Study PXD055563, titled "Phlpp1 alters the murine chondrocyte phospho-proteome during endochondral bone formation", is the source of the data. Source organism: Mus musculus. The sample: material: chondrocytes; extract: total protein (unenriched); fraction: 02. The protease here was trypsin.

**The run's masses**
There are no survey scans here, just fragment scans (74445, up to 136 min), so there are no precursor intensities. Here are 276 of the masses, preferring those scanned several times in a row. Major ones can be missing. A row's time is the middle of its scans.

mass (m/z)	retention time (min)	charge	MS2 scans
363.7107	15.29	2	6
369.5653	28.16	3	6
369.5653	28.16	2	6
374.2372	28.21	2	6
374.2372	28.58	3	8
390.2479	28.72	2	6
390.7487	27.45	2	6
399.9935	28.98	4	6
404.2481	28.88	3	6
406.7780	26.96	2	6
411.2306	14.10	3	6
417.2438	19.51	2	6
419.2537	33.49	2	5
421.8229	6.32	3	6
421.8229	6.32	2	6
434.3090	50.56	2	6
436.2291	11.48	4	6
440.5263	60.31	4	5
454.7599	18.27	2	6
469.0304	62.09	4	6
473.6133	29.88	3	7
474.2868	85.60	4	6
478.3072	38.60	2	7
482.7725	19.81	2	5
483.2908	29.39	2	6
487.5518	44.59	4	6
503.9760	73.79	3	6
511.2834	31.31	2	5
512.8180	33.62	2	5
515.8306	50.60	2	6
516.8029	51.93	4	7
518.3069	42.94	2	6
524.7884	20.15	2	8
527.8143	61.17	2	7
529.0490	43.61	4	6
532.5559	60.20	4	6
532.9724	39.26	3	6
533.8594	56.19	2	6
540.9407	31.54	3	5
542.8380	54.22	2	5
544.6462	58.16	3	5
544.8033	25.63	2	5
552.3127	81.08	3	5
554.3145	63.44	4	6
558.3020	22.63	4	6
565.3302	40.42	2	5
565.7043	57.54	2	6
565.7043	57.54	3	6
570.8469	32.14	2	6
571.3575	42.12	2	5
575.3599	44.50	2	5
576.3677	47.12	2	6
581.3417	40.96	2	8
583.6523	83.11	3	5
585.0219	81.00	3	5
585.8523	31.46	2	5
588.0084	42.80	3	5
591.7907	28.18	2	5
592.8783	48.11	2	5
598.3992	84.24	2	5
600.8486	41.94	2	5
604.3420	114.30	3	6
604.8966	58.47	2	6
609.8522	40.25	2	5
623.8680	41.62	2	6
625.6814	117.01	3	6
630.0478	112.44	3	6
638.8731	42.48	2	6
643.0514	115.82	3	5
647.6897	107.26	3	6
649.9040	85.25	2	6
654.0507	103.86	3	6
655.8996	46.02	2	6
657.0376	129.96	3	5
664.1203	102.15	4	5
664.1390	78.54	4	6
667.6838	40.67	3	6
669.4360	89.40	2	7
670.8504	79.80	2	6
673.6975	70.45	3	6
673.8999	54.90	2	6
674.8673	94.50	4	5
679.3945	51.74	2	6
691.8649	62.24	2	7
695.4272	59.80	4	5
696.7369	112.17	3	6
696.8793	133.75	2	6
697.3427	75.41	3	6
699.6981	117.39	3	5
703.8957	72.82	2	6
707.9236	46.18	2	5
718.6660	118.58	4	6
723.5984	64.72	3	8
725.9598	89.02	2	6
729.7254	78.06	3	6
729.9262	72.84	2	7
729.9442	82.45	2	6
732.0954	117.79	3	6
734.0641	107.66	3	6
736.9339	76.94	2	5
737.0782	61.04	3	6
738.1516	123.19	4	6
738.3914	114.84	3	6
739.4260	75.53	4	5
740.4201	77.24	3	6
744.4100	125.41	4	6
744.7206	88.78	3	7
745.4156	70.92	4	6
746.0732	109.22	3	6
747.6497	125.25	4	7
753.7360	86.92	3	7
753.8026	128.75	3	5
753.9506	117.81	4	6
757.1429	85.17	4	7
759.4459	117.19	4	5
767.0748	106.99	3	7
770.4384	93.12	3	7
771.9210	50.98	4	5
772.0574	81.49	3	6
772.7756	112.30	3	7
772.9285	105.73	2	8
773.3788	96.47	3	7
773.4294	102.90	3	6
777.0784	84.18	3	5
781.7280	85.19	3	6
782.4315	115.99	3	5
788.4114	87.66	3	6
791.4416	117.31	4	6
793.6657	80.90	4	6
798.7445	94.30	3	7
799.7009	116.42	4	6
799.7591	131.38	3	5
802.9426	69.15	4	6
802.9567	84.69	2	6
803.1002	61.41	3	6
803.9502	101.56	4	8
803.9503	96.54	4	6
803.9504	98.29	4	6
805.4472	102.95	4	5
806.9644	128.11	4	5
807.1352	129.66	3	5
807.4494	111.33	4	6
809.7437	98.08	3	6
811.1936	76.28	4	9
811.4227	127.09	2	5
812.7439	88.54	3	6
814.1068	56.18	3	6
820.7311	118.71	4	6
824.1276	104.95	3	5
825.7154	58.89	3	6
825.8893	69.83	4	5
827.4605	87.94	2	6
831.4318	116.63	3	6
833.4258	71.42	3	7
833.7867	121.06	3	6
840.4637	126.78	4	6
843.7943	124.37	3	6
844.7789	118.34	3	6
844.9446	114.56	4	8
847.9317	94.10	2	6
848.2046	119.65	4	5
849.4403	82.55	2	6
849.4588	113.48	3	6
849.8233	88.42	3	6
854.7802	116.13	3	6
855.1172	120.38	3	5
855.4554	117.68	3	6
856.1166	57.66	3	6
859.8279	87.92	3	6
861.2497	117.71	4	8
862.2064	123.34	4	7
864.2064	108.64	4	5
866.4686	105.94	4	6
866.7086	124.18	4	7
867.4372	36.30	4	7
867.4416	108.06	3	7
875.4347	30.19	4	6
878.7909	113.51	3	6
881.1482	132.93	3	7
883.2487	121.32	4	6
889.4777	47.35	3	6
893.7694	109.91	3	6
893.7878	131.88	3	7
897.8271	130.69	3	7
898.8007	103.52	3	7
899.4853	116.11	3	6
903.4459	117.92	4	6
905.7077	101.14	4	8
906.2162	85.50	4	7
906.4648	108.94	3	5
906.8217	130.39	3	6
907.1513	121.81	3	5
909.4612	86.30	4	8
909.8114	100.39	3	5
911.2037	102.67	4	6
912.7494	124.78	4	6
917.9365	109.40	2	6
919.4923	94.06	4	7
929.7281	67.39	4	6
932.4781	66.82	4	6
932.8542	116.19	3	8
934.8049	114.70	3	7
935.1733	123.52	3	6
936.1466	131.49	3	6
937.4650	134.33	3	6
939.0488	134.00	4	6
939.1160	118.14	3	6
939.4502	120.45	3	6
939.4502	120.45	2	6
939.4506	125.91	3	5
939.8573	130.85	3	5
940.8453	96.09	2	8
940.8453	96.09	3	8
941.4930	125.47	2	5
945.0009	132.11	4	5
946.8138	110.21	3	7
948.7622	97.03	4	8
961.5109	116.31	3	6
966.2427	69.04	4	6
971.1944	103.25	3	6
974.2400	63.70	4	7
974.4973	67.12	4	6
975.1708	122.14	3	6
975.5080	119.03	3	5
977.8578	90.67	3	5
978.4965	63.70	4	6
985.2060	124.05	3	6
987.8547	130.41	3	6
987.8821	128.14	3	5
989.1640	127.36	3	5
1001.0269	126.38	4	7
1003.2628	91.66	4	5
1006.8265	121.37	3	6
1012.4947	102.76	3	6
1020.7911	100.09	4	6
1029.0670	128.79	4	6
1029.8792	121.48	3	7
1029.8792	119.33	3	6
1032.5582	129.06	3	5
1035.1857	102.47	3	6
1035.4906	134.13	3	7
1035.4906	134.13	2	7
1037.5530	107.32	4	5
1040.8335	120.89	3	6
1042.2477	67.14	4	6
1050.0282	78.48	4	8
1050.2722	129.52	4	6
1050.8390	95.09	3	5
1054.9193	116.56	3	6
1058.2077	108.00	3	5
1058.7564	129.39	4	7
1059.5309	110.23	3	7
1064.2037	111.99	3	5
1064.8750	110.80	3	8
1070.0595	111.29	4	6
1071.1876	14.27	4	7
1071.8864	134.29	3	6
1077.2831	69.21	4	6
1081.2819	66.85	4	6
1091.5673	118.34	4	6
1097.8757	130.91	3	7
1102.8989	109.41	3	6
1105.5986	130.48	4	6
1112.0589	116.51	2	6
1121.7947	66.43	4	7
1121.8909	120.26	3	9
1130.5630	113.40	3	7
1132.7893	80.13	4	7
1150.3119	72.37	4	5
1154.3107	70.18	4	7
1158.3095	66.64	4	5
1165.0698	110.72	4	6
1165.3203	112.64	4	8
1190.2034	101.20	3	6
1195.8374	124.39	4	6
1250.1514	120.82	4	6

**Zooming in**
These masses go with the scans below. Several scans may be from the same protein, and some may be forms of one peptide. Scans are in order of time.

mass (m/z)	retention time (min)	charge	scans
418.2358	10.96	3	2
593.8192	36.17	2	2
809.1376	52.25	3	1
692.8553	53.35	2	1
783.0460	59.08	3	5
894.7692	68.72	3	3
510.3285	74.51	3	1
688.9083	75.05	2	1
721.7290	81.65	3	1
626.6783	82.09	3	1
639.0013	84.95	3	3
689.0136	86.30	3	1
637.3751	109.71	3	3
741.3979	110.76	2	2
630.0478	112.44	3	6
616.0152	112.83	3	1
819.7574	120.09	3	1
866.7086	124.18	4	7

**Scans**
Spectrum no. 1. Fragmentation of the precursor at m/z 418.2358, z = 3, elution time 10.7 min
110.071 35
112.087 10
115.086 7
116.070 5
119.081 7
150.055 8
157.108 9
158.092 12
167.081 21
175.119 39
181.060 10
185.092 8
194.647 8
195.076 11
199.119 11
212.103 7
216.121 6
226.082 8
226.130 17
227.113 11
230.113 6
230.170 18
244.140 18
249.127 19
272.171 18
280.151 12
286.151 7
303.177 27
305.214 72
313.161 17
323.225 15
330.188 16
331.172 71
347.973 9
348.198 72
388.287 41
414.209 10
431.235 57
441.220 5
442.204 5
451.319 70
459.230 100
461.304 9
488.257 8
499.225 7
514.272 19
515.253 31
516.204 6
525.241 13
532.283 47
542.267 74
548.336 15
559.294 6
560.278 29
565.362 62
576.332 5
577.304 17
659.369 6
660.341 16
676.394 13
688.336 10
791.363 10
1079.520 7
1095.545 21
Fragment annotation: 451.319 -> y1 +K(+304.21), 565.362 -> y2 +N, 244.140 -> b2 +RS, 331.172 -> b3 +S, 459.230 -> b4 +Q, 560.278 -> b5 +T, 688.336 -> b6 +Q, 548.336 -> y2-NH3, 676.394 -> y3-NH3, 226.130 -> b2-H2O, 227.113 -> b2-NH3, 313.161 -> b3-H2O, 441.220 -> b4-H2O, 442.204 -> b4-NH3, 542.267 -> b5-H2O, 303.177 -> a3, 431.235 -> a4, 532.283 -> a5, 660.341 -> a6, 112.087 -> immonium R-NH3, 305.214 -> whole tag
Assignment: RSSQTQNK(+304.21)
Confidence in the match: 0.99
From: Protein SET (Set, Q9EQU5)

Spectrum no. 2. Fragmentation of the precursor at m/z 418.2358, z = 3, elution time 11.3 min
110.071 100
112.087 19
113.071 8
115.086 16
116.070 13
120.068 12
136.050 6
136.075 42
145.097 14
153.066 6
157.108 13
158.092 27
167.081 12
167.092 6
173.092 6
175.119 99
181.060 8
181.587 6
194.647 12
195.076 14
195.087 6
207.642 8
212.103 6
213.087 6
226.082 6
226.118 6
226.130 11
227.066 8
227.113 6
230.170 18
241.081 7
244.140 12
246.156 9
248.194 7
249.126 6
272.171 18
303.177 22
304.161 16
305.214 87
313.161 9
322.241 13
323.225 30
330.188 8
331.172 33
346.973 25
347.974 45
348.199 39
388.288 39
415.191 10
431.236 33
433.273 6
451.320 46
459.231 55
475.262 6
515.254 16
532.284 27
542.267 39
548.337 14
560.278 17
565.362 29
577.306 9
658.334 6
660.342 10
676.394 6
Same precursor as scan 1. Shared peaks include scan 1's b2, b3, b4, b5, y1 and y2.
Fragment annotation: 451.320 -> y1 +K(+304.21), 565.362 -> y2 +N, 244.140 -> b2 +RS, 331.172 -> b3 +S, 459.231 -> b4 +Q, 560.278 -> b5 +T, 548.337 -> y2-NH3, 676.394 -> y3-NH3, 226.130 -> b2-H2O, 227.113 -> b2-NH3, 313.161 -> b3-H2O, 542.267 -> b5-H2O, 303.177 -> a3, 431.236 -> a4, 532.284 -> a5, 112.087 -> immonium R-NH3, 305.214 -> whole tag
Assignment: RSSQTQNK(+304.21)
Confidence in the match: 0.99
From: Protein SET (Set, Q9EQU5)

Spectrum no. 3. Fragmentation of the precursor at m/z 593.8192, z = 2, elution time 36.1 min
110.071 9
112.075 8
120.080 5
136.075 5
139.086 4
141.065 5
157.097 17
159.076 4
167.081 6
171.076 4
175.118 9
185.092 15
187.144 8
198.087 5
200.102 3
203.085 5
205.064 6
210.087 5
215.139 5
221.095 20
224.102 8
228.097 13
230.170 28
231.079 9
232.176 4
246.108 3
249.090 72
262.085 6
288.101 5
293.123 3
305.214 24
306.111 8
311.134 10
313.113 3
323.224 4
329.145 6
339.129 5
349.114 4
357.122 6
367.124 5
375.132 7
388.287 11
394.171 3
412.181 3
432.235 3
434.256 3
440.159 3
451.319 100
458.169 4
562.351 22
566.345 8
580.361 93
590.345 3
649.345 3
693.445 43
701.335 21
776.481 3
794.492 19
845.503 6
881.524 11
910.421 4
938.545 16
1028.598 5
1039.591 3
Fragment annotation: 451.319 -> y1 +K(+304.21), 580.361 -> y2 +E, 693.445 -> y3 +L, 794.492 -> y4 +T, 881.524 -> y5 +S, 938.545 -> y6 +G, 1039.591 -> y7 +T, 249.090 -> b2 +M(+15.99)T, 306.111 -> b3 +G, 562.351 -> y2-H2O, 776.481 -> y4-H2O, 185.092 -> b2-CH4SO, 231.079 -> b2-H2O, 288.101 -> b3-H2O, 329.145 -> b4-CH4SO, 375.132 -> b4-H2O, 221.095 -> a2, 141.065 -> internal TG-H2O, 159.076 -> internal TG, 187.144 -> internal TL-CO, 215.139 -> internal TL, 228.097 -> internal TGS-H2O, 246.108 -> internal TGS, 305.214 -> whole tag
Assignment: M(+15.99)TGSTLEK(+304.21)
Confidence in the match: 0.99
From: Collagen alpha-1(IX) chain (Col9a1, Q05722)

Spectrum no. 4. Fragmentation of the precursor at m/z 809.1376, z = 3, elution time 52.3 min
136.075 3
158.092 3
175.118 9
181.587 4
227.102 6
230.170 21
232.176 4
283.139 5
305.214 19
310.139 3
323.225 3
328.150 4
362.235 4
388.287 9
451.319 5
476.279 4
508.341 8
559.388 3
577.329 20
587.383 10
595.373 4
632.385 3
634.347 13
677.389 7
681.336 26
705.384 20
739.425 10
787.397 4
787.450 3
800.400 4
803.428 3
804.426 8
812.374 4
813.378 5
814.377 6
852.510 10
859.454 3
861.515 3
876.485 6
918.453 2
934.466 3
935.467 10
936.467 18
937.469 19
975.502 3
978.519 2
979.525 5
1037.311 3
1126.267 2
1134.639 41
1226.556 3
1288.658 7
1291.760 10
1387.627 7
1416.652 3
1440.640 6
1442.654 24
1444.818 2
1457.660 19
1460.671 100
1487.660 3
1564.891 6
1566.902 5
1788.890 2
Fragment annotation: 451.319 -> y1 +K(+304.21), 508.341 -> y2 +G, 595.373 -> y3 +S, 739.425 -> y5 +GS, 852.510 -> y6 +L, 1134.639 -> y9 +PGQ, 362.235 -> b1 +(+304.21)-G, 476.279 -> b2 +N, 577.329 -> b3 +T, 634.347 -> b4 +G, 705.384 -> b5 +A, 859.454 -> b7 +PG, 1291.760 -> b8 +K(+304.21), 787.450 -> b11(2+) +PGQ, 979.525 -> b16-NH3(2+), 677.389 -> a5, 283.139 -> internal PGQ, 587.383 -> internal PGK(+304.21), 305.214 -> whole tag
Assignment: (+304.21)-GNTGAPGK(+304.21)PGQLGSSGK(+304.21)
Confidence in the match: 0.99
From: Collagen alpha-1(IX) chain (Col9a1, Q05722)

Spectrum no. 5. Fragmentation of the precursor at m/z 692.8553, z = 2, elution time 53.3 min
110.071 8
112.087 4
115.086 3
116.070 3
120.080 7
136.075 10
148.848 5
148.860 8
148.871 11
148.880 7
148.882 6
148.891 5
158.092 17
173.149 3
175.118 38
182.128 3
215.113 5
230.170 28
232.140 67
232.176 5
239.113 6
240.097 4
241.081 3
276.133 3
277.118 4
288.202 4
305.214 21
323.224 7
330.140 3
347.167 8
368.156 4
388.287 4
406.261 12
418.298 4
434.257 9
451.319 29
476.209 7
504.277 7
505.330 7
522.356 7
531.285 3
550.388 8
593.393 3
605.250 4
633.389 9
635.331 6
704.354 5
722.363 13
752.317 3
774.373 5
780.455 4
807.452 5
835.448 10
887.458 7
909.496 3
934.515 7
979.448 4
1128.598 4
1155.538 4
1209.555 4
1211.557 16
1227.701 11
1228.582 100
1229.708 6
Fragment annotation: 175.118 -> y1 +R, 232.140 -> y2 +G, 347.167 -> y3 +N(+0.98), 476.209 -> y4 +E, 605.250 -> y5 +E, 752.317 -> y6 +F, 979.448 -> y8 +VQ, 406.261 -> b1 +(+304.21)-T, 505.330 -> b2 +V, 633.389 -> b3 +Q, 780.455 -> b4 +F, 909.496 -> b5 +E, 158.092 -> y1-NH3, 215.113 -> y2-NH3, 330.140 -> y3-NH3, 112.087 -> immonium R-NH3, 120.080 -> immonium F, 305.214 -> whole tag
Assignment: (+304.21)-TVQFEEN(+0.98)GR
Confidence in the match: 0.99
From: T-complex protein 1 subunit gamma (Cct3, P80318)

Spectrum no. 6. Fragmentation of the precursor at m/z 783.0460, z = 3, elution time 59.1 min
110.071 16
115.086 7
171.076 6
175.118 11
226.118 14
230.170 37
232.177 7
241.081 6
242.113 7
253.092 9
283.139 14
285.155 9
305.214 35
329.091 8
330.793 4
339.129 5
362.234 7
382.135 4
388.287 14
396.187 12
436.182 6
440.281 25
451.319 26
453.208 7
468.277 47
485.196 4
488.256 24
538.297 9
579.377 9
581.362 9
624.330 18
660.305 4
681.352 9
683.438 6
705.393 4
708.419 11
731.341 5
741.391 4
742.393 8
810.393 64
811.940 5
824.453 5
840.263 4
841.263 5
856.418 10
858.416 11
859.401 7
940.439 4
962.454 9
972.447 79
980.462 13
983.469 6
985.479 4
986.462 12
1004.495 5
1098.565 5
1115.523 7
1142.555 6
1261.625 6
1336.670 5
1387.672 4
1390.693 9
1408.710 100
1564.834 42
Fragment annotation: 175.118 -> y1 +R, 488.256 -> y4 +QGQ, 660.305 -> y6 +GD, 731.341 -> y7 +A, 859.401 -> y9 +GA, 972.447 -> y10 +P(+15.99), 1142.555 -> y12 +GI, 362.234 -> b1 +(+304.21)-G, 624.330 -> b3 +FD, 681.352 -> b4 +G, 810.393 -> b5 +E, 980.462 -> b7 +P(+15.99)G, 962.454 -> b7-H2O, 242.113 -> internal P(+15.99)GA, 283.139 -> internal GPQ, 396.187 -> internal P(+15.99)GPQ, 453.208 -> internal P(+15.99)GPQG, 485.196 -> internal P(+15.99)GAAGD, 305.214 -> whole tag
Assignment: (+304.21)-GFDGEP(+15.99)GPQGIP(+15.99)GAAGDQGQR
Confidence in the match: 0.75
Not ruled out: none of these [0.25]
From: Collagen alpha-1(IX) chain (Col9a1, Q05722), if the peptide is right

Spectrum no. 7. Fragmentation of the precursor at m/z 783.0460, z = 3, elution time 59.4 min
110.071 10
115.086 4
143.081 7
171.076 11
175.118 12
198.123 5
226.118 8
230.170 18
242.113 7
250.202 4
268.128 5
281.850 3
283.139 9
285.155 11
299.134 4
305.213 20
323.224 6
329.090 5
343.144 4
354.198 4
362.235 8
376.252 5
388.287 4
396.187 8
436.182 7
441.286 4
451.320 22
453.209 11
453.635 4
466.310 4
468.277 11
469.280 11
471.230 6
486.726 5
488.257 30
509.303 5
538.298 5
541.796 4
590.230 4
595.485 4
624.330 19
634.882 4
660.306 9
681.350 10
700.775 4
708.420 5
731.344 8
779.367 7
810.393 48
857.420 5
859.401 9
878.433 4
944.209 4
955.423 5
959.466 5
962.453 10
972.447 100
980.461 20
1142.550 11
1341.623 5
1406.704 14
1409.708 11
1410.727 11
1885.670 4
Fragment annotation: 175.118 -> y1 +R, 488.257 -> y4 +QGQ, 660.306 -> y6 +GD, 731.344 -> y7 +A, 859.401 -> y9 +GA, 972.447 -> y10 +P(+15.99), 486.726 -> y10(2+), 1142.550 -> y12 +GI, 362.235 -> b1 +(+304.21)-G, 509.303 -> b2 +F, 624.330 -> b3 +D, 681.350 -> b4 +G, 810.393 -> b5 +E, 980.461 -> b7 +P(+15.99)G, 471.230 -> y4-NH3, 955.423 -> y10-NH3, 962.453 -> b7-H2O, 115.086 -> internal AA-CO, 143.081 -> internal AA, 171.076 -> internal P(+15.99)G, 198.123 -> internal PQ-CO, 226.118 -> internal PQ, 242.113 -> internal P(+15.99)GA, 268.128 -> internal P(+15.99)GP, 283.139 -> internal GPQ, 396.187 -> internal P(+15.99)GPQ, 453.209 -> internal P(+15.99)GPQG, 305.213 -> whole tag
Assignment: (+304.21)-GFDGEP(+15.99)GPQGIP(+15.99)GAAGDQGQR
Confidence in the match: 0.75
Not ruled out: none of these [0.25]
From: Collagen alpha-1(IX) chain (Col9a1, Q05722), if the peptide is right

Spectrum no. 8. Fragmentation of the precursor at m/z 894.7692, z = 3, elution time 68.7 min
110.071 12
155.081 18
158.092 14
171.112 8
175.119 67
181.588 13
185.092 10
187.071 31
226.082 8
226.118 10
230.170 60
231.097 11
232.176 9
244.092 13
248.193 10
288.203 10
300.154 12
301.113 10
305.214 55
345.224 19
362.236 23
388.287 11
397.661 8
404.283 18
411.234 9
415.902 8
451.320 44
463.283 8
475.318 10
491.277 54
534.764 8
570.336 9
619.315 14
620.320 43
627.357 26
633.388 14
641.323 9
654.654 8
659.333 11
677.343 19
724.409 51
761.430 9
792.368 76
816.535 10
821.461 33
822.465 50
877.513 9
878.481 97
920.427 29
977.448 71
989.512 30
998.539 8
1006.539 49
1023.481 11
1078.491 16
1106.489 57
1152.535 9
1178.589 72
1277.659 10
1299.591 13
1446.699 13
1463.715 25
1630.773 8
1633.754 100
Fragment annotation: 175.119 -> y1 +R, 288.203 -> y2 +L, 345.224 -> y3 +G, 570.336 -> y5 +PQ, 627.357 -> y6 +G, 724.409 -> y7 +P, 821.461 -> y8 +P, 411.234 -> y8(2+), 878.481 -> y9 +G, 1006.539 -> y10 +Q, 1178.589 -> y12 +GD, 1277.659 -> y13 +V, 1463.715 -> y15 +GE, 362.236 -> b1 +(+304.21)-G, 491.277 -> b2 +E, 620.320 -> b3 +E, 677.343 -> b4 +G, 792.368 -> b5 +D, 920.427 -> b6 +Q, 977.448 -> b7 +G, 1106.489 -> b8 +E, 158.092 -> y1-NH3, 989.512 -> y10-NH3, 1446.699 -> y15-NH3, 1023.481 -> y21-NH3(2+), 659.333 -> b4-H2O, 463.283 -> a2, 1078.491 -> a8, 155.081 -> internal GP, 171.112 -> internal LG, 187.071 -> internal EG, 226.118 -> internal PQ, 244.092 -> internal DQ, 300.154 -> internal GEL, 301.113 -> internal GDQ, 305.214 -> whole tag
Assignment: (+304.21)-GEEGDQGELGEVGDQGPPGPQGLR
Confidence in the match: 0.99
From: a variant or close relative of Collagen alpha-1(IX) chain (Col9a1, Q05722)

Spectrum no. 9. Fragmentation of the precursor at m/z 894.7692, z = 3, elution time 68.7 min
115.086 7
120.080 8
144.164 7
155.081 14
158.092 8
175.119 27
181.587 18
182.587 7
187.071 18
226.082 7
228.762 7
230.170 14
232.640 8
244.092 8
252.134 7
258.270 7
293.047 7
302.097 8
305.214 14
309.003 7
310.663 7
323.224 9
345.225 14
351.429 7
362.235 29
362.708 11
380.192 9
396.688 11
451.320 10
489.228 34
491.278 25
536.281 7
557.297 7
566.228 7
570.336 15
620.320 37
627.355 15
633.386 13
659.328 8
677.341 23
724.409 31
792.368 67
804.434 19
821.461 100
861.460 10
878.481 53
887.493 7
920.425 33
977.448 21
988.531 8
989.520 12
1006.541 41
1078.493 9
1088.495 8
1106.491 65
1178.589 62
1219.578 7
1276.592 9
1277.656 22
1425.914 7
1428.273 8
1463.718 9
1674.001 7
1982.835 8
The same precursor as scan 8 and at about the same time. Recurring here: that scan's y6, y7, y8, y9, y10, y12, y13 and y15.
Fragment annotation: 175.119 -> y1 +R, 345.225 -> y3 +GL, 570.336 -> y5 +PQ, 627.355 -> y6 +G, 724.409 -> y7 +P, 362.708 -> y7(2+), 821.461 -> y8 +P, 878.481 -> y9 +G, 1006.541 -> y10 +Q, 1178.589 -> y12 +GD, 1277.656 -> y13 +V, 1463.718 -> y15 +GE, 362.235 -> b1 +(+304.21)-G, 491.278 -> b2 +E, 620.320 -> b3 +E, 677.341 -> b4 +G, 792.368 -> b5 +D, 920.425 -> b6 +Q, 977.448 -> b7 +G, 1106.491 -> b8 +E, 1219.578 -> b9 +L, 1276.592 -> b10 +G, 158.092 -> y1-NH3, 804.434 -> y8-NH3, 861.460 -> y9-NH3, 989.520 -> y10-NH3, 659.328 -> b4-H2O, 1078.493 -> a8, 155.081 -> internal GP, 187.071 -> internal EG, 244.092 -> internal DQ, 252.134 -> internal GPP, 302.097 -> internal EGD, 380.192 -> internal QGPP, 305.214 -> whole tag
Assignment: (+304.21)-GEEGDQGELGEVGDQGPPGPQGLR
Confidence in the match: 0.99
From: a variant or close relative of Collagen alpha-1(IX) chain (Col9a1, Q05722)

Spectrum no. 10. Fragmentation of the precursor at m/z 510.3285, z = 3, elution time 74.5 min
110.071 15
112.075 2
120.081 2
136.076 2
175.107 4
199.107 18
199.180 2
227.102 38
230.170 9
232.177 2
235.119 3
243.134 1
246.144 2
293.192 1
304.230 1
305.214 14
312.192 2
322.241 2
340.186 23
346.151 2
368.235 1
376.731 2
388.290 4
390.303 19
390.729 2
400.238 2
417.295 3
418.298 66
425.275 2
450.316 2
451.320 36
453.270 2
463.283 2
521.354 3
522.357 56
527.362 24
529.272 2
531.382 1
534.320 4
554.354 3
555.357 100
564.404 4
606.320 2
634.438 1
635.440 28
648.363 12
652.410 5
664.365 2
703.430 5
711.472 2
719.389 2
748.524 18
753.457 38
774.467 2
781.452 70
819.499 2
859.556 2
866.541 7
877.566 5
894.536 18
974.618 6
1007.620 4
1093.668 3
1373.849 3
Fragment annotation: 451.320 -> y1 +K(+304.21), 522.357 -> y2 +A, 635.440 -> y3 +L, 748.524 -> y4 +L, 877.566 -> y5 +E, 293.192 -> y5(3+), 974.618 -> y6 +P, 418.298 -> b1 +(+304.21)-I, 555.357 -> b2 +H, 652.410 -> b3 +P, 781.452 -> b4 +E, 894.536 -> b5 +L, 1007.620 -> b6 +L, 859.556 -> y5-H2O, 1093.668 -> y7-H2O, 390.303 -> a1, 527.362 -> a2, 753.457 -> a4, 866.541 -> a5, 199.107 -> internal PE-CO, 227.102 -> internal PE, 235.119 -> internal HP, 243.134 -> internal EL, 340.186 -> internal PEL, 453.270 -> internal PELL, 110.071 -> immonium H, 305.214 -> whole tag
Assignment: (+304.21)-IHPELLAK(+304.21)
Confidence in the match: 0.99
From: Core histone macro-H2A.1 (Macroh2a1, Q9QZQ8) (or a close relative)

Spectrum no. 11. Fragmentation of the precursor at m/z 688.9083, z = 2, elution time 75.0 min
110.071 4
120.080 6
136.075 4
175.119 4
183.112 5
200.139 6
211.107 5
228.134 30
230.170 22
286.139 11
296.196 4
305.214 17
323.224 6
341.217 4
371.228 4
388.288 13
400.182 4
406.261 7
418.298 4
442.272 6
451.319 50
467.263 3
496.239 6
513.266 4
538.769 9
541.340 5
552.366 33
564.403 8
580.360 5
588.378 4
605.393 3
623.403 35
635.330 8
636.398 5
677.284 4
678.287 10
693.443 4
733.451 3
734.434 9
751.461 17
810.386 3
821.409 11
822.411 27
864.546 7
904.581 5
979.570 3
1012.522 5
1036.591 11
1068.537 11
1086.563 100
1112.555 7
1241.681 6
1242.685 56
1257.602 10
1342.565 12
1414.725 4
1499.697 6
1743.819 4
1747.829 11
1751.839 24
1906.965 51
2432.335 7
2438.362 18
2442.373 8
Fragment annotation: 451.319 -> y1 +K(+304.21), 552.366 -> y2 +T, 623.403 -> y3 +A, 751.461 -> y4 +Q, 864.546 -> y5 +L, 979.570 -> y6 +D, 1036.591 -> y7 +G, 228.134 -> b2 +LN, 341.217 -> b3 +I, 513.266 -> b5 +GD, 605.393 -> y3-H2O, 733.451 -> y4-H2O, 734.434 -> y4-NH3, 211.107 -> b2-NH3, 496.239 -> b5-NH3, 200.139 -> a2, 286.139 -> internal IGD, 400.182 -> internal NIGD, 305.214 -> whole tag
Assignment: LNIGDLQATK(+304.21)
Confidence in the match: 0.99
From: 26S proteasome non-ATPase regulatory subunit 13 (Psmd13, Q9WVJ2)

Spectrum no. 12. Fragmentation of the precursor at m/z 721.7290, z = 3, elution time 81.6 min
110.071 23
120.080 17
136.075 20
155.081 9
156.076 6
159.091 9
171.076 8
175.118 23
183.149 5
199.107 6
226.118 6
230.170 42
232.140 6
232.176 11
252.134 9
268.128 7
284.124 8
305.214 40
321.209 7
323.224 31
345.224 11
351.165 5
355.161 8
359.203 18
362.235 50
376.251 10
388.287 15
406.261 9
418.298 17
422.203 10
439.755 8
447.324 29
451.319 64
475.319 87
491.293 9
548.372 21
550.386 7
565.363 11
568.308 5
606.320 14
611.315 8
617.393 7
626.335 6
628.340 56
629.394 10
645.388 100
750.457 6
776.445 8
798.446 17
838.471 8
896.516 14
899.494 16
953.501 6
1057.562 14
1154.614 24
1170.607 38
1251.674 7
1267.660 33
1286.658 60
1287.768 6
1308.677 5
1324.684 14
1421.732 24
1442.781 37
Fragment annotation: 175.118 -> y1 +R, 232.140 -> y2 +G, 345.224 -> y3 +L, 628.340 -> y6 +PGE, 798.446 -> y8 +GL, 899.494 -> y9 +T, 1057.562 -> y11 +GT, 1170.607 -> y12 +P(+15.99), 1267.660 -> y13 +P, 1324.684 -> y14 +G, 1421.732 -> y15 +P, 362.235 -> b1 +(+304.21)-G, 475.319 -> b2 +I, 645.388 -> b4 +P(+15.99)G, 896.516 -> b7 +PPG, 611.315 -> y6-NH3, 447.324 -> a2, 617.393 -> a4, 155.081 -> internal GP, 171.076 -> internal P(+15.99)G, 252.134 -> internal GPP, 268.128 -> internal P(+15.99)GP, 284.124 -> internal PGE, 422.203 -> internal P(+15.99)GPPG, 305.214 -> whole tag
Assignment: (+304.21)-GIP(+15.99)GPPGPP(+15.99)GTTGLPGELGR
Confidence in the match: 0.65
Not ruled out: none of these [0.35]
From: Collagen alpha-1(IX) chain (Col9a1, Q05722), if the peptide is right

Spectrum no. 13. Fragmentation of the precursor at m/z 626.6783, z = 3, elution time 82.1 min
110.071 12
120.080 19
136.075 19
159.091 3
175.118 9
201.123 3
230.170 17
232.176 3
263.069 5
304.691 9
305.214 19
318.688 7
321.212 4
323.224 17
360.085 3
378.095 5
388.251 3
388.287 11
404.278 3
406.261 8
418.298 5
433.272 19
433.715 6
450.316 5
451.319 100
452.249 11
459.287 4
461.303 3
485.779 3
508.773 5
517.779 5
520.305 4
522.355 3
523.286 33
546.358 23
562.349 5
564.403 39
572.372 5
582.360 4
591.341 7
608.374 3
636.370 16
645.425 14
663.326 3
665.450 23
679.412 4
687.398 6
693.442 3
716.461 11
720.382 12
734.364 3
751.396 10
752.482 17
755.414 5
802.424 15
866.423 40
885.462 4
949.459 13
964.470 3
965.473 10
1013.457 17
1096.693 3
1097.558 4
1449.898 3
Fragment annotation: 451.319 -> y1 +K(+304.21), 564.403 -> y2 +L, 665.450 -> y3 +T, 752.482 -> y4 +S, 452.249 -> b1 +(+304.21)-M(+15.99), 523.286 -> b2 +A, 636.370 -> b3 +L, 751.396 -> b4 +D, 866.423 -> b5 +D, 1013.457 -> b6 +M(+15.99), 459.287 -> b2-CH4SO, 572.372 -> b3-CH4SO, 687.398 -> b4-CH4SO, 802.424 -> b5-CH4SO, 949.459 -> b6-CH4SO, 608.374 -> a3, 201.123 -> internal IS, 263.069 -> internal DM(+15.99), 378.095 -> internal DDM(+15.99), 305.214 -> whole tag
Assignment: (+304.21)-M(+15.99)ALDDM(+15.99)ISTLK(+304.21)
Confidence in the match: 0.99
From: T-complex protein 1 subunit gamma (Cct3, P80318)

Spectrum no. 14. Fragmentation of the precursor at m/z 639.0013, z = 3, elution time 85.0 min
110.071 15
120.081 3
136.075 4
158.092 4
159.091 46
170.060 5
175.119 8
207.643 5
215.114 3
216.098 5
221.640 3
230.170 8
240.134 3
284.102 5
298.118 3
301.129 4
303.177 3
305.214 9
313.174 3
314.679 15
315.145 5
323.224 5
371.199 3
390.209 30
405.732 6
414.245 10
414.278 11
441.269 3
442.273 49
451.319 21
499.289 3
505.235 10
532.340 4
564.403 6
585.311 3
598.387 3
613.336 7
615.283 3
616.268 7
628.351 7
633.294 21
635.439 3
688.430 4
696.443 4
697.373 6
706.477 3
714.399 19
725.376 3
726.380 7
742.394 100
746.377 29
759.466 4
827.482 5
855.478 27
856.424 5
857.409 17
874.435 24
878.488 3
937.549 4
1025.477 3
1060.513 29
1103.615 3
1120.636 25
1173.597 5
Fragment annotation: 175.119 -> y1 +R, 303.177 -> y3 +AG, 390.209 -> y4 +S, 505.235 -> y5 +D, 633.294 -> y6 +Q, 746.377 -> y7 +I, 874.435 -> y8 +Q, 1060.513 -> y9 +W, 1173.597 -> y10 +I, 442.273 -> b1 +(+304.21)-H, 221.640 -> b1(2+), 628.351 -> b2 +W, 314.679 -> b2(2+), 742.394 -> b3 +N, 855.478 -> b4 +I, 585.311 -> b6(2+) +WQ, 158.092 -> y1-NH3, 215.114 -> y2-NH3, 615.283 -> y6-H2O, 616.268 -> y6-NH3, 856.424 -> y8-H2O, 857.409 -> y8-NH3, 697.373 -> b8-NH3(2+), 414.278 -> a1, 714.399 -> a3, 827.482 -> a4, 216.098 -> internal SAG, 301.129 -> internal WN, 315.145 -> internal WQ, 110.071 -> immonium H, 159.091 -> immonium W, 305.214 -> whole tag
Assignment: (+304.21)-HWNIWQIQDSAGR
Confidence in the match: 0.99
From: Collagen alpha-1(IX) chain (Col9a1, Q05722)

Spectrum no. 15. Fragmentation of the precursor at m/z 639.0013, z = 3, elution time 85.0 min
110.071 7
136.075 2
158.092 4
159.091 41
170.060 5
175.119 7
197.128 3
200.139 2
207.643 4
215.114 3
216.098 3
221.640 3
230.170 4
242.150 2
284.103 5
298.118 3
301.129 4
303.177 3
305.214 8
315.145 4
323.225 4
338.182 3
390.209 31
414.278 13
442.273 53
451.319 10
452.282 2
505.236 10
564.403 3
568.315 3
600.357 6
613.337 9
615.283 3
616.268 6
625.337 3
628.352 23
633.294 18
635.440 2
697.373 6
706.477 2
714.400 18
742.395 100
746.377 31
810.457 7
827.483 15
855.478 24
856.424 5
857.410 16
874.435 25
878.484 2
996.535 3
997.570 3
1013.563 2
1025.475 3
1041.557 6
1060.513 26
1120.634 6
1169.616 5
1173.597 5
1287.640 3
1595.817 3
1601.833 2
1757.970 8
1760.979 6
Same precursor as scan 14 and at about the same time. Shared peaks include that scan's y3, y4, y5, y6, y7, y8, y9 and y10.
Fragment annotation: 175.119 -> y1 +R, 303.177 -> y3 +AG, 390.209 -> y4 +S, 505.236 -> y5 +D, 633.294 -> y6 +Q, 746.377 -> y7 +I, 874.435 -> y8 +Q, 1060.513 -> y9 +W, 1173.597 -> y10 +I, 1287.640 -> y11 +N, 442.273 -> b1 +(+304.21)-H, 221.640 -> b1(2+), 628.352 -> b2 +W, 742.395 -> b3 +N, 855.478 -> b4 +I, 1041.557 -> b5 +W, 1169.616 -> b6 +Q, 158.092 -> y1-NH3, 215.114 -> y2-NH3, 615.283 -> y6-H2O, 616.268 -> y6-NH3, 856.424 -> y8-H2O, 857.410 -> y8-NH3, 697.373 -> b8-NH3(2+), 414.278 -> a1, 600.357 -> a2, 714.400 -> a3, 827.483 -> a4, 1013.563 -> a5, 216.098 -> internal SAG, 242.150 -> internal QI, 301.129 -> internal WN, 315.145 -> internal WQ, 110.071 -> immonium H, 159.091 -> immonium W, 305.214 -> whole tag
Assignment: (+304.21)-HWNIWQIQDSAGR
Confidence in the match: 0.99
From: Collagen alpha-1(IX) chain (Col9a1, Q05722)

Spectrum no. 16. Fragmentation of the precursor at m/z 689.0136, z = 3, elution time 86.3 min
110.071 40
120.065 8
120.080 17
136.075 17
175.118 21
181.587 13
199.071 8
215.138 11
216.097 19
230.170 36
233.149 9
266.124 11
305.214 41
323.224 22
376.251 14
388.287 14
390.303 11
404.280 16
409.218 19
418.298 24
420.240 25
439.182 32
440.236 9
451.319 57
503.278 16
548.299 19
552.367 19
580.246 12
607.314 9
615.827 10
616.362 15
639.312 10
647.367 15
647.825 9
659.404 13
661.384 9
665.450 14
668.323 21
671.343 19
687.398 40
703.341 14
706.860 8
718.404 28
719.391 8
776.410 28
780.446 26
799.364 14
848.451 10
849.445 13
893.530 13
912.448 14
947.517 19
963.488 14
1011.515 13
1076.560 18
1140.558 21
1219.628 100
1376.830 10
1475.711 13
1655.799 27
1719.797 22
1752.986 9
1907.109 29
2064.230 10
Fragment annotation: 120.065 -> y1 +T, 233.149 -> y2 +L, 668.323 -> b3 +(+304.21)-SM(+15.99)E, 799.364 -> b4 +M, 912.448 -> b5 +L, 1011.515 -> b6 +V, 1140.558 -> b7 +E, 639.312 -> b8(2+) +H, 703.341 -> b9(2+) +Q, 1719.797 -> b12 +AQD, 215.138 -> y2-H2O, 848.451 -> b5-CH4SO, 947.517 -> b6-CH4SO, 1076.560 -> b7-CH4SO, 1655.799 -> b12-CH4SO, 110.071 -> immonium H, 305.214 -> whole tag
Assignment: (+304.21)-SM(+15.99)EMLVEHQAQDILT
Confidence in the match: 0.98
From: 26S proteasome non-ATPase regulatory subunit 13 (Psmd13, Q9WVJ2)
Probably co-isolated: (+304.21)-ALDDGVGNQLGALVHQR, charge 3, m/z 689.71; its peaks: 175.118 -> y1, 440.236 -> y3, 719.391 -> b4, 776.410 -> b5, 780.446 -> y7, 893.530 -> y8

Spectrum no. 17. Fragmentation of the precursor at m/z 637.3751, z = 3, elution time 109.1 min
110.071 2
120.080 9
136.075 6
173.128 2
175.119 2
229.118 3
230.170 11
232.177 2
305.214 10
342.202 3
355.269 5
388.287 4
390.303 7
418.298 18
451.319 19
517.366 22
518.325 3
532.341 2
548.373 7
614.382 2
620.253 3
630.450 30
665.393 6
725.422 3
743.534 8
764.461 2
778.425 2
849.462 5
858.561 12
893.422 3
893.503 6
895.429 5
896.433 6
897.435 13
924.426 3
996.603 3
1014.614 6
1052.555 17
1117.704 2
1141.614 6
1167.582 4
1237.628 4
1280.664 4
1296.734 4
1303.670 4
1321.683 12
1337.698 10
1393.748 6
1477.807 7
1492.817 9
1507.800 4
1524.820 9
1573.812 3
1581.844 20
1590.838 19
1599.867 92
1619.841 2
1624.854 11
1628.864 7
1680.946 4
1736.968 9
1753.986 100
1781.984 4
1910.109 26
Fragment annotation: 451.319 -> y1 +K(+304.21), 614.382 -> y2 +Y, 1052.555 -> y6, 1167.582 -> y7 +D, 1280.664 -> y8 +L, 1393.748 -> y9 +L, 1492.817 -> y10 +V, 418.298 -> b1 +(+304.21)-I, 517.366 -> b2 +V, 630.450 -> b3 +L, 743.534 -> b4 +L, 858.561 -> b5 +D, 1296.734 -> b9, 1014.614 -> b7-H2O, 390.303 -> a1, 1910.109 -> precursor, 342.202 -> internal LLD, 136.075 -> immonium Y, 305.214 -> whole tag
Assignment: (+304.21)-IVLLDSSLEYK(+304.21) with a sodium ion in place of a proton (+21.982 Da) (unlocalised)
Confidence in the match: 0.90
From: T-complex protein 1 subunit gamma (Cct3, P80318)

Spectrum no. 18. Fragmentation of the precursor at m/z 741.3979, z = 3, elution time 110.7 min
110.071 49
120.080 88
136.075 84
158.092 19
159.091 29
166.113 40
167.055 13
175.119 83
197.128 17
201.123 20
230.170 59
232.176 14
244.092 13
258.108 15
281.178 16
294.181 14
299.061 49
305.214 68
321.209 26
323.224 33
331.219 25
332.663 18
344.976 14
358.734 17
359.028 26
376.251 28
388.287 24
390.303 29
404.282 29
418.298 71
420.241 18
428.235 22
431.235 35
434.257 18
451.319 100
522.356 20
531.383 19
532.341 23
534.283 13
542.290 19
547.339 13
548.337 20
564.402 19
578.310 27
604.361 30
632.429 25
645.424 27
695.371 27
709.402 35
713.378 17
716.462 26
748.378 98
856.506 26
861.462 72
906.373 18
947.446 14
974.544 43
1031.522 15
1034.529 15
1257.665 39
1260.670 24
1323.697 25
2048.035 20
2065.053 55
Fragment annotation: 175.119 -> y1 +R, 331.219 -> y2 +R, 166.113 -> y2(2+), 332.663 -> y5(2+) +MSD, 376.251 -> b1 +(+304.21)-A, 748.378 -> b4 +EEN, 861.462 -> b5 +L, 974.544 -> b6 +L, 158.092 -> y1-NH3, 428.235 -> y3-H2O, 906.373 -> y8-NH3, 305.214 -> whole tag
Assignment: (+304.21)-AEENLLLVLGSDMSDRR
Confidence in the match: 0.90
From: Conserved oligomeric Golgi complex subunit 4 (Cog4, Q8R1U1)

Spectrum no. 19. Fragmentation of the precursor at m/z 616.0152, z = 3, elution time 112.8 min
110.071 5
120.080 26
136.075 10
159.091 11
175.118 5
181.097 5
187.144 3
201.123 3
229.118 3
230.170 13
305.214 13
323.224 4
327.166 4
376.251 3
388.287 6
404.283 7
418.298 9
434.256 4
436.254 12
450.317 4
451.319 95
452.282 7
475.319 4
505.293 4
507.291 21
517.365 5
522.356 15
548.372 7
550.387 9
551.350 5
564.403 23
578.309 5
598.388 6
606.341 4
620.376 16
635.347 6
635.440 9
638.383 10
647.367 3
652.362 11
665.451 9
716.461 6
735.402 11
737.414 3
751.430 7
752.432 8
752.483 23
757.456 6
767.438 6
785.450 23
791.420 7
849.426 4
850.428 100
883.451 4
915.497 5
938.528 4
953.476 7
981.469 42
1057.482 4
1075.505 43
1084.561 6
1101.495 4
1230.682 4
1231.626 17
Against scan 13, this peptide measures about 31.99 Da lighter. Shared peaks include scan 13's y1, y2, y3 and y4. Shifted by that mass: scan 13's b6 to 981.469.
Fragment annotation: 451.319 -> y1 +K(+304.21), 564.403 -> y2 +L, 665.451 -> y3 +T, 752.483 -> y4 +S, 436.254 -> b1 +(+304.21)-M, 507.291 -> b2 +A, 620.376 -> b3 +L, 735.402 -> b4 +D, 850.428 -> b5 +D, 981.469 -> b6 +M, 953.476 -> a6, 201.123 -> internal IS, 229.118 -> internal LD, 305.214 -> whole tag
Assignment: (+304.21)-MALDDMISTLK(+304.21)
Confidence in the match: 0.99
From: T-complex protein 1 subunit gamma (Cct3, P80318)

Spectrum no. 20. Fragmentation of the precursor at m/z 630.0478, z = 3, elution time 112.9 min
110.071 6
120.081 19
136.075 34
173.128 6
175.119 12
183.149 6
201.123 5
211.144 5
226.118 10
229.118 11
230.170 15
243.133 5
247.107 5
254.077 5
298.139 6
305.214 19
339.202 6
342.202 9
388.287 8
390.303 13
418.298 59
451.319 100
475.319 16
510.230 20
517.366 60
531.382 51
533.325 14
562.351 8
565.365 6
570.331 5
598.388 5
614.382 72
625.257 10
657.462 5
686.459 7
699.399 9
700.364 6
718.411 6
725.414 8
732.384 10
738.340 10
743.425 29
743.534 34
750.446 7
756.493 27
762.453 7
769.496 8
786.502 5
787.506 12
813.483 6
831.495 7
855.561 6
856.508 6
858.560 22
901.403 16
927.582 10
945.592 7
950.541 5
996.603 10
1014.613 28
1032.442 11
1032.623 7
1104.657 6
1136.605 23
Compared with scan 17, this peptide measures about 21.98 Da lighter. Recurring here: scan 17's b1, b2, b4, b5, y1 and y2.
Fragment annotation: 451.319 -> y1 +K(+304.21), 614.382 -> y2 +Y, 743.425 -> y3 +E, 856.508 -> y4 +L, 418.298 -> b1 +(+304.21)-I, 517.366 -> b2 +V, 743.534 -> b4 +LL, 858.560 -> b5 +D, 945.592 -> b6 +S, 1032.623 -> b7 +S, 725.414 -> y3-H2O, 927.582 -> b6-H2O, 1014.613 -> b7-H2O, 390.303 -> a1, 173.128 -> internal SL-CO, 201.123 -> internal SL, 229.118 -> internal LD, 243.133 -> internal LE, 342.202 -> internal LLD, 136.075 -> immonium Y, 305.214 -> whole tag
Assignment: (+304.21)-IVLLDSSLEYK(+304.21)
Confidence in the match: 0.99
From: T-complex protein 1 subunit gamma (Cct3, P80318)

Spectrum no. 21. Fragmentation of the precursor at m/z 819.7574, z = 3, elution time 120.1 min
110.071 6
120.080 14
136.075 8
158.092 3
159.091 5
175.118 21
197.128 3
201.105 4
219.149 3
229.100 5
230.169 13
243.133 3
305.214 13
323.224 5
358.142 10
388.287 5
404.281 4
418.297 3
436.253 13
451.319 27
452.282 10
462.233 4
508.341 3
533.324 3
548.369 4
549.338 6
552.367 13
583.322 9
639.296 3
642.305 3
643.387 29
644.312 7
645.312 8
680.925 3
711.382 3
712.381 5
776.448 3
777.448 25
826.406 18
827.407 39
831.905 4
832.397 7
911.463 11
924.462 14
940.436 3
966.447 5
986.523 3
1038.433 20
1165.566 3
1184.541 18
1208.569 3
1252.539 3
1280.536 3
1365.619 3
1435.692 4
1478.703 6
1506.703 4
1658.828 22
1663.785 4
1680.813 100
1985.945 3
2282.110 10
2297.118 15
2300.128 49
Fragment annotation: 175.118 -> y1 +R, 643.387 -> y6, 1680.813 -> y16, 436.253 -> b1 +(+304.21)-M, 549.338 -> b2 +L, 777.448 -> b4 +LD, 1985.945 -> b16, 158.092 -> y1-NH3, 1208.569 -> y11-NH3, 1435.692 -> y14-NH3, 1663.785 -> y16-NH3, 831.905 -> y16-H2O(2+), 832.397 -> y16-NH3(2+), 305.214 -> whole tag
Assignment: (+304.21)-MLLDPMGGIVMTNDGNAILR with a sodium ion in place of a proton (+21.982 Da) (unlocalised)
Confidence in the match: 0.40
Not ruled out: none of these [0.60]
From: T-complex protein 1 subunit gamma (Cct3, P80318), if the peptide is right

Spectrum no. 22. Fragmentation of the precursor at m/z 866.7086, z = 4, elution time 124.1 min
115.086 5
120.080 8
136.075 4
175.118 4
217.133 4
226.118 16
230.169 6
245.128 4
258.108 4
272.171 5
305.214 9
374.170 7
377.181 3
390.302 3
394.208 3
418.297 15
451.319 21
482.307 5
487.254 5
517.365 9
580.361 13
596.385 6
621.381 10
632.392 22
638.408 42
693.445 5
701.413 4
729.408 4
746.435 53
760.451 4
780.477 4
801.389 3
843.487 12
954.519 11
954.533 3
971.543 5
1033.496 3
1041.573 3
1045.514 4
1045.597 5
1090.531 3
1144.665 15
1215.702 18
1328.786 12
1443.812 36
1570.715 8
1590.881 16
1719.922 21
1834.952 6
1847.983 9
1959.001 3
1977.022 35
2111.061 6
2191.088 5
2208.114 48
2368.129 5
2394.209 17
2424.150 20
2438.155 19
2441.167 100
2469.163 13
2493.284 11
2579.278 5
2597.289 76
Fragment annotation: 175.118 -> y1 +R, 272.171 -> y2 +P, 638.408 -> y5 +PLR, 1834.952 -> y14, 2111.061 -> y16 +FE, 2208.114 -> y17 +P, 2394.209 -> y19 +SV, 2493.284 -> y20 +V, 418.297 -> b1 +(+304.21)-L, 517.365 -> b2 +V, 632.392 -> b3 +D, 746.435 -> b4 +N, 843.487 -> b5 +P, 971.543 -> b6 +Q, 621.381 -> y5-NH3, 1033.496 -> y8-NH3, 2191.088 -> y17-NH3, 729.408 -> b4-NH3, 954.519 -> b6-NH3, 390.302 -> a1, 374.170 -> internal PFE, 487.254 -> internal PFEL, 801.389 -> internal PFELQW, 120.080 -> immonium F, 305.214 -> whole tag
Assignment: (+304.21)-LVDNPQVSVPFELQWMLIHC(+57.02)DPLRPR
Confidence in the match: 0.90
From: Collagen alpha-1(IX) chain (Col9a1, Q05722)

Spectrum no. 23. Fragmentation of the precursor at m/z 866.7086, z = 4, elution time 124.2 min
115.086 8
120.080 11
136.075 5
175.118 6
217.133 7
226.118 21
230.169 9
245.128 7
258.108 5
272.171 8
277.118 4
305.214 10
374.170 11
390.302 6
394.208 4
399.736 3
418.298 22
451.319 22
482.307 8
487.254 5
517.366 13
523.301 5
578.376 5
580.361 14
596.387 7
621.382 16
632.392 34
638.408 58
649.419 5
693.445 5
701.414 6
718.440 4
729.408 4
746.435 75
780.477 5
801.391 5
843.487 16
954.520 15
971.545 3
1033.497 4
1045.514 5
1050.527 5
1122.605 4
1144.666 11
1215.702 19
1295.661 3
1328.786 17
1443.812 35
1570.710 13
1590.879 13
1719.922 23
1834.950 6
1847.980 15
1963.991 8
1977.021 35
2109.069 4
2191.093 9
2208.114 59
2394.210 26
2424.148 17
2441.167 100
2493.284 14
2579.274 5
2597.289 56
Same precursor as scan 22 and at about the same time. Recurring here: that scan's b6, y1, y2, y5, y14, y17, y19 and y20.
Fragment annotation: 175.118 -> y1 +R, 272.171 -> y2 +P, 638.408 -> y5 +PLR, 1050.527 -> y8 +HC(+57.02)D, 1834.950 -> y14, 1963.991 -> y15 +E, 2208.114 -> y17 +PF, 2394.210 -> y19 +SV, 2493.284 -> y20 +V, 418.298 -> b1 +(+304.21)-L, 517.366 -> b2 +V, 632.392 -> b3 +D, 746.435 -> b4 +N, 843.487 -> b5 +P, 971.545 -> b6 +Q, 621.382 -> y5-NH3, 1033.497 -> y8-NH3, 2191.093 -> y17-NH3, 729.408 -> b4-NH3, 954.520 -> b6-NH3, 390.302 -> a1, 718.440 -> a4, 217.133 -> internal PF-CO, 226.118 -> internal PQ, 245.128 -> internal PF, 277.118 -> internal FE, 374.170 -> internal PFE, 487.254 -> internal PFEL, 801.391 -> internal PFELQW, 120.080 -> immonium F, 305.214 -> whole tag
Assignment: (+304.21)-LVDNPQVSVPFELQWMLIHC(+57.02)DPLRPR
Confidence in the match: 0.90
From: Collagen alpha-1(IX) chain (Col9a1, Q05722)

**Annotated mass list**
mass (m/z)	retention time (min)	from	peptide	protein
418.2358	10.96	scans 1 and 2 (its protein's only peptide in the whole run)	RSSQTQNK(+304.21)	Set (rests on one peptide)
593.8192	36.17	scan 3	M(+15.99)TGSTLEK(+304.21)	Col9a1
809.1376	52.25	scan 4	(+304.21)-GNTGAPGK(+304.21)PGQLGSSGK(+304.21)	Col9a1
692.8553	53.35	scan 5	(+304.21)-TVQFEEN(+0.98)GR	Cct3
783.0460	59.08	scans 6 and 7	(+304.21)-GFDGEP(+15.99)GPQGIP(+15.99)GAAGDQGQR (uncertain)	Col9a1, if the peptide is right
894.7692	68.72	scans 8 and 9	(+304.21)-GEEGDQGELGEVGDQGPPGPQGLR	a variant or close relative of Col9a1
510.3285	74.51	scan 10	(+304.21)-IHPELLAK(+304.21)	Macroh2a1 (or a close relative)
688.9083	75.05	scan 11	LNIGDLQATK(+304.21)	Psmd13
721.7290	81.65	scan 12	(+304.21)-GIP(+15.99)GPPGPP(+15.99)GTTGLPGELGR (uncertain)	Col9a1, if the peptide is right
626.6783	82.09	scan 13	(+304.21)-M(+15.99)ALDDM(+15.99)ISTLK(+304.21)	Cct3
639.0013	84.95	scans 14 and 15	(+304.21)-HWNIWQIQDSAGR	Col9a1
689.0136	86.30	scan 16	(+304.21)-SM(+15.99)EMLVEHQAQDILT	Psmd13
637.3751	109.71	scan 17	(+304.21)-IVLLDSSLEYK(+304.21) with a sodium ion in place of a proton (+21.982 Da); the site is not settled	Cct3
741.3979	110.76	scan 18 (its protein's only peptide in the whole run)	(+304.21)-AEENLLLVLGSDMSDRR	Cog4 (rests on one peptide)
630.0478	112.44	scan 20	(+304.21)-IVLLDSSLEYK(+304.21)	Cct3
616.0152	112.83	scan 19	(+304.21)-MALDDMISTLK(+304.21)	Cct3
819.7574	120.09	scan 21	(+304.21)-MLLDPMGGIVMTNDGNAILR, carrying a sodium ion in place of a proton (+21.982 Da) at an undetermined site (only a guess)	Cct3, if the peptide is right
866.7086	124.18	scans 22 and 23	(+304.21)-LVDNPQVSVPFELQWMLIHC(+57.02)DPLRPR	Col9a1

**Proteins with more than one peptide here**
- Scans 3, 4, 8, 9, 14, 15, 22 and 23: 5 peptides of Collagen alpha-1(IX) chain (Col9a1, Q05722) or of its close relatives. Scans 6, 7 and 12 may belong here too.
- Scans 5, 13, 17, 19 and 20: 3 peptides of T-complex protein 1 subunit gamma (Cct3, P80318). These scans cover residues 128-138, 182-190 and 238-248 of its 545 residues. Scan 21 may belong here too.
- Scans 11 and 16: 2 peptides of 26S proteasome non-ATPase regulatory subunit 13 (Psmd13, Q9WVJ2). These scans cover residues 123-132 and 362-376 of its 376 residues.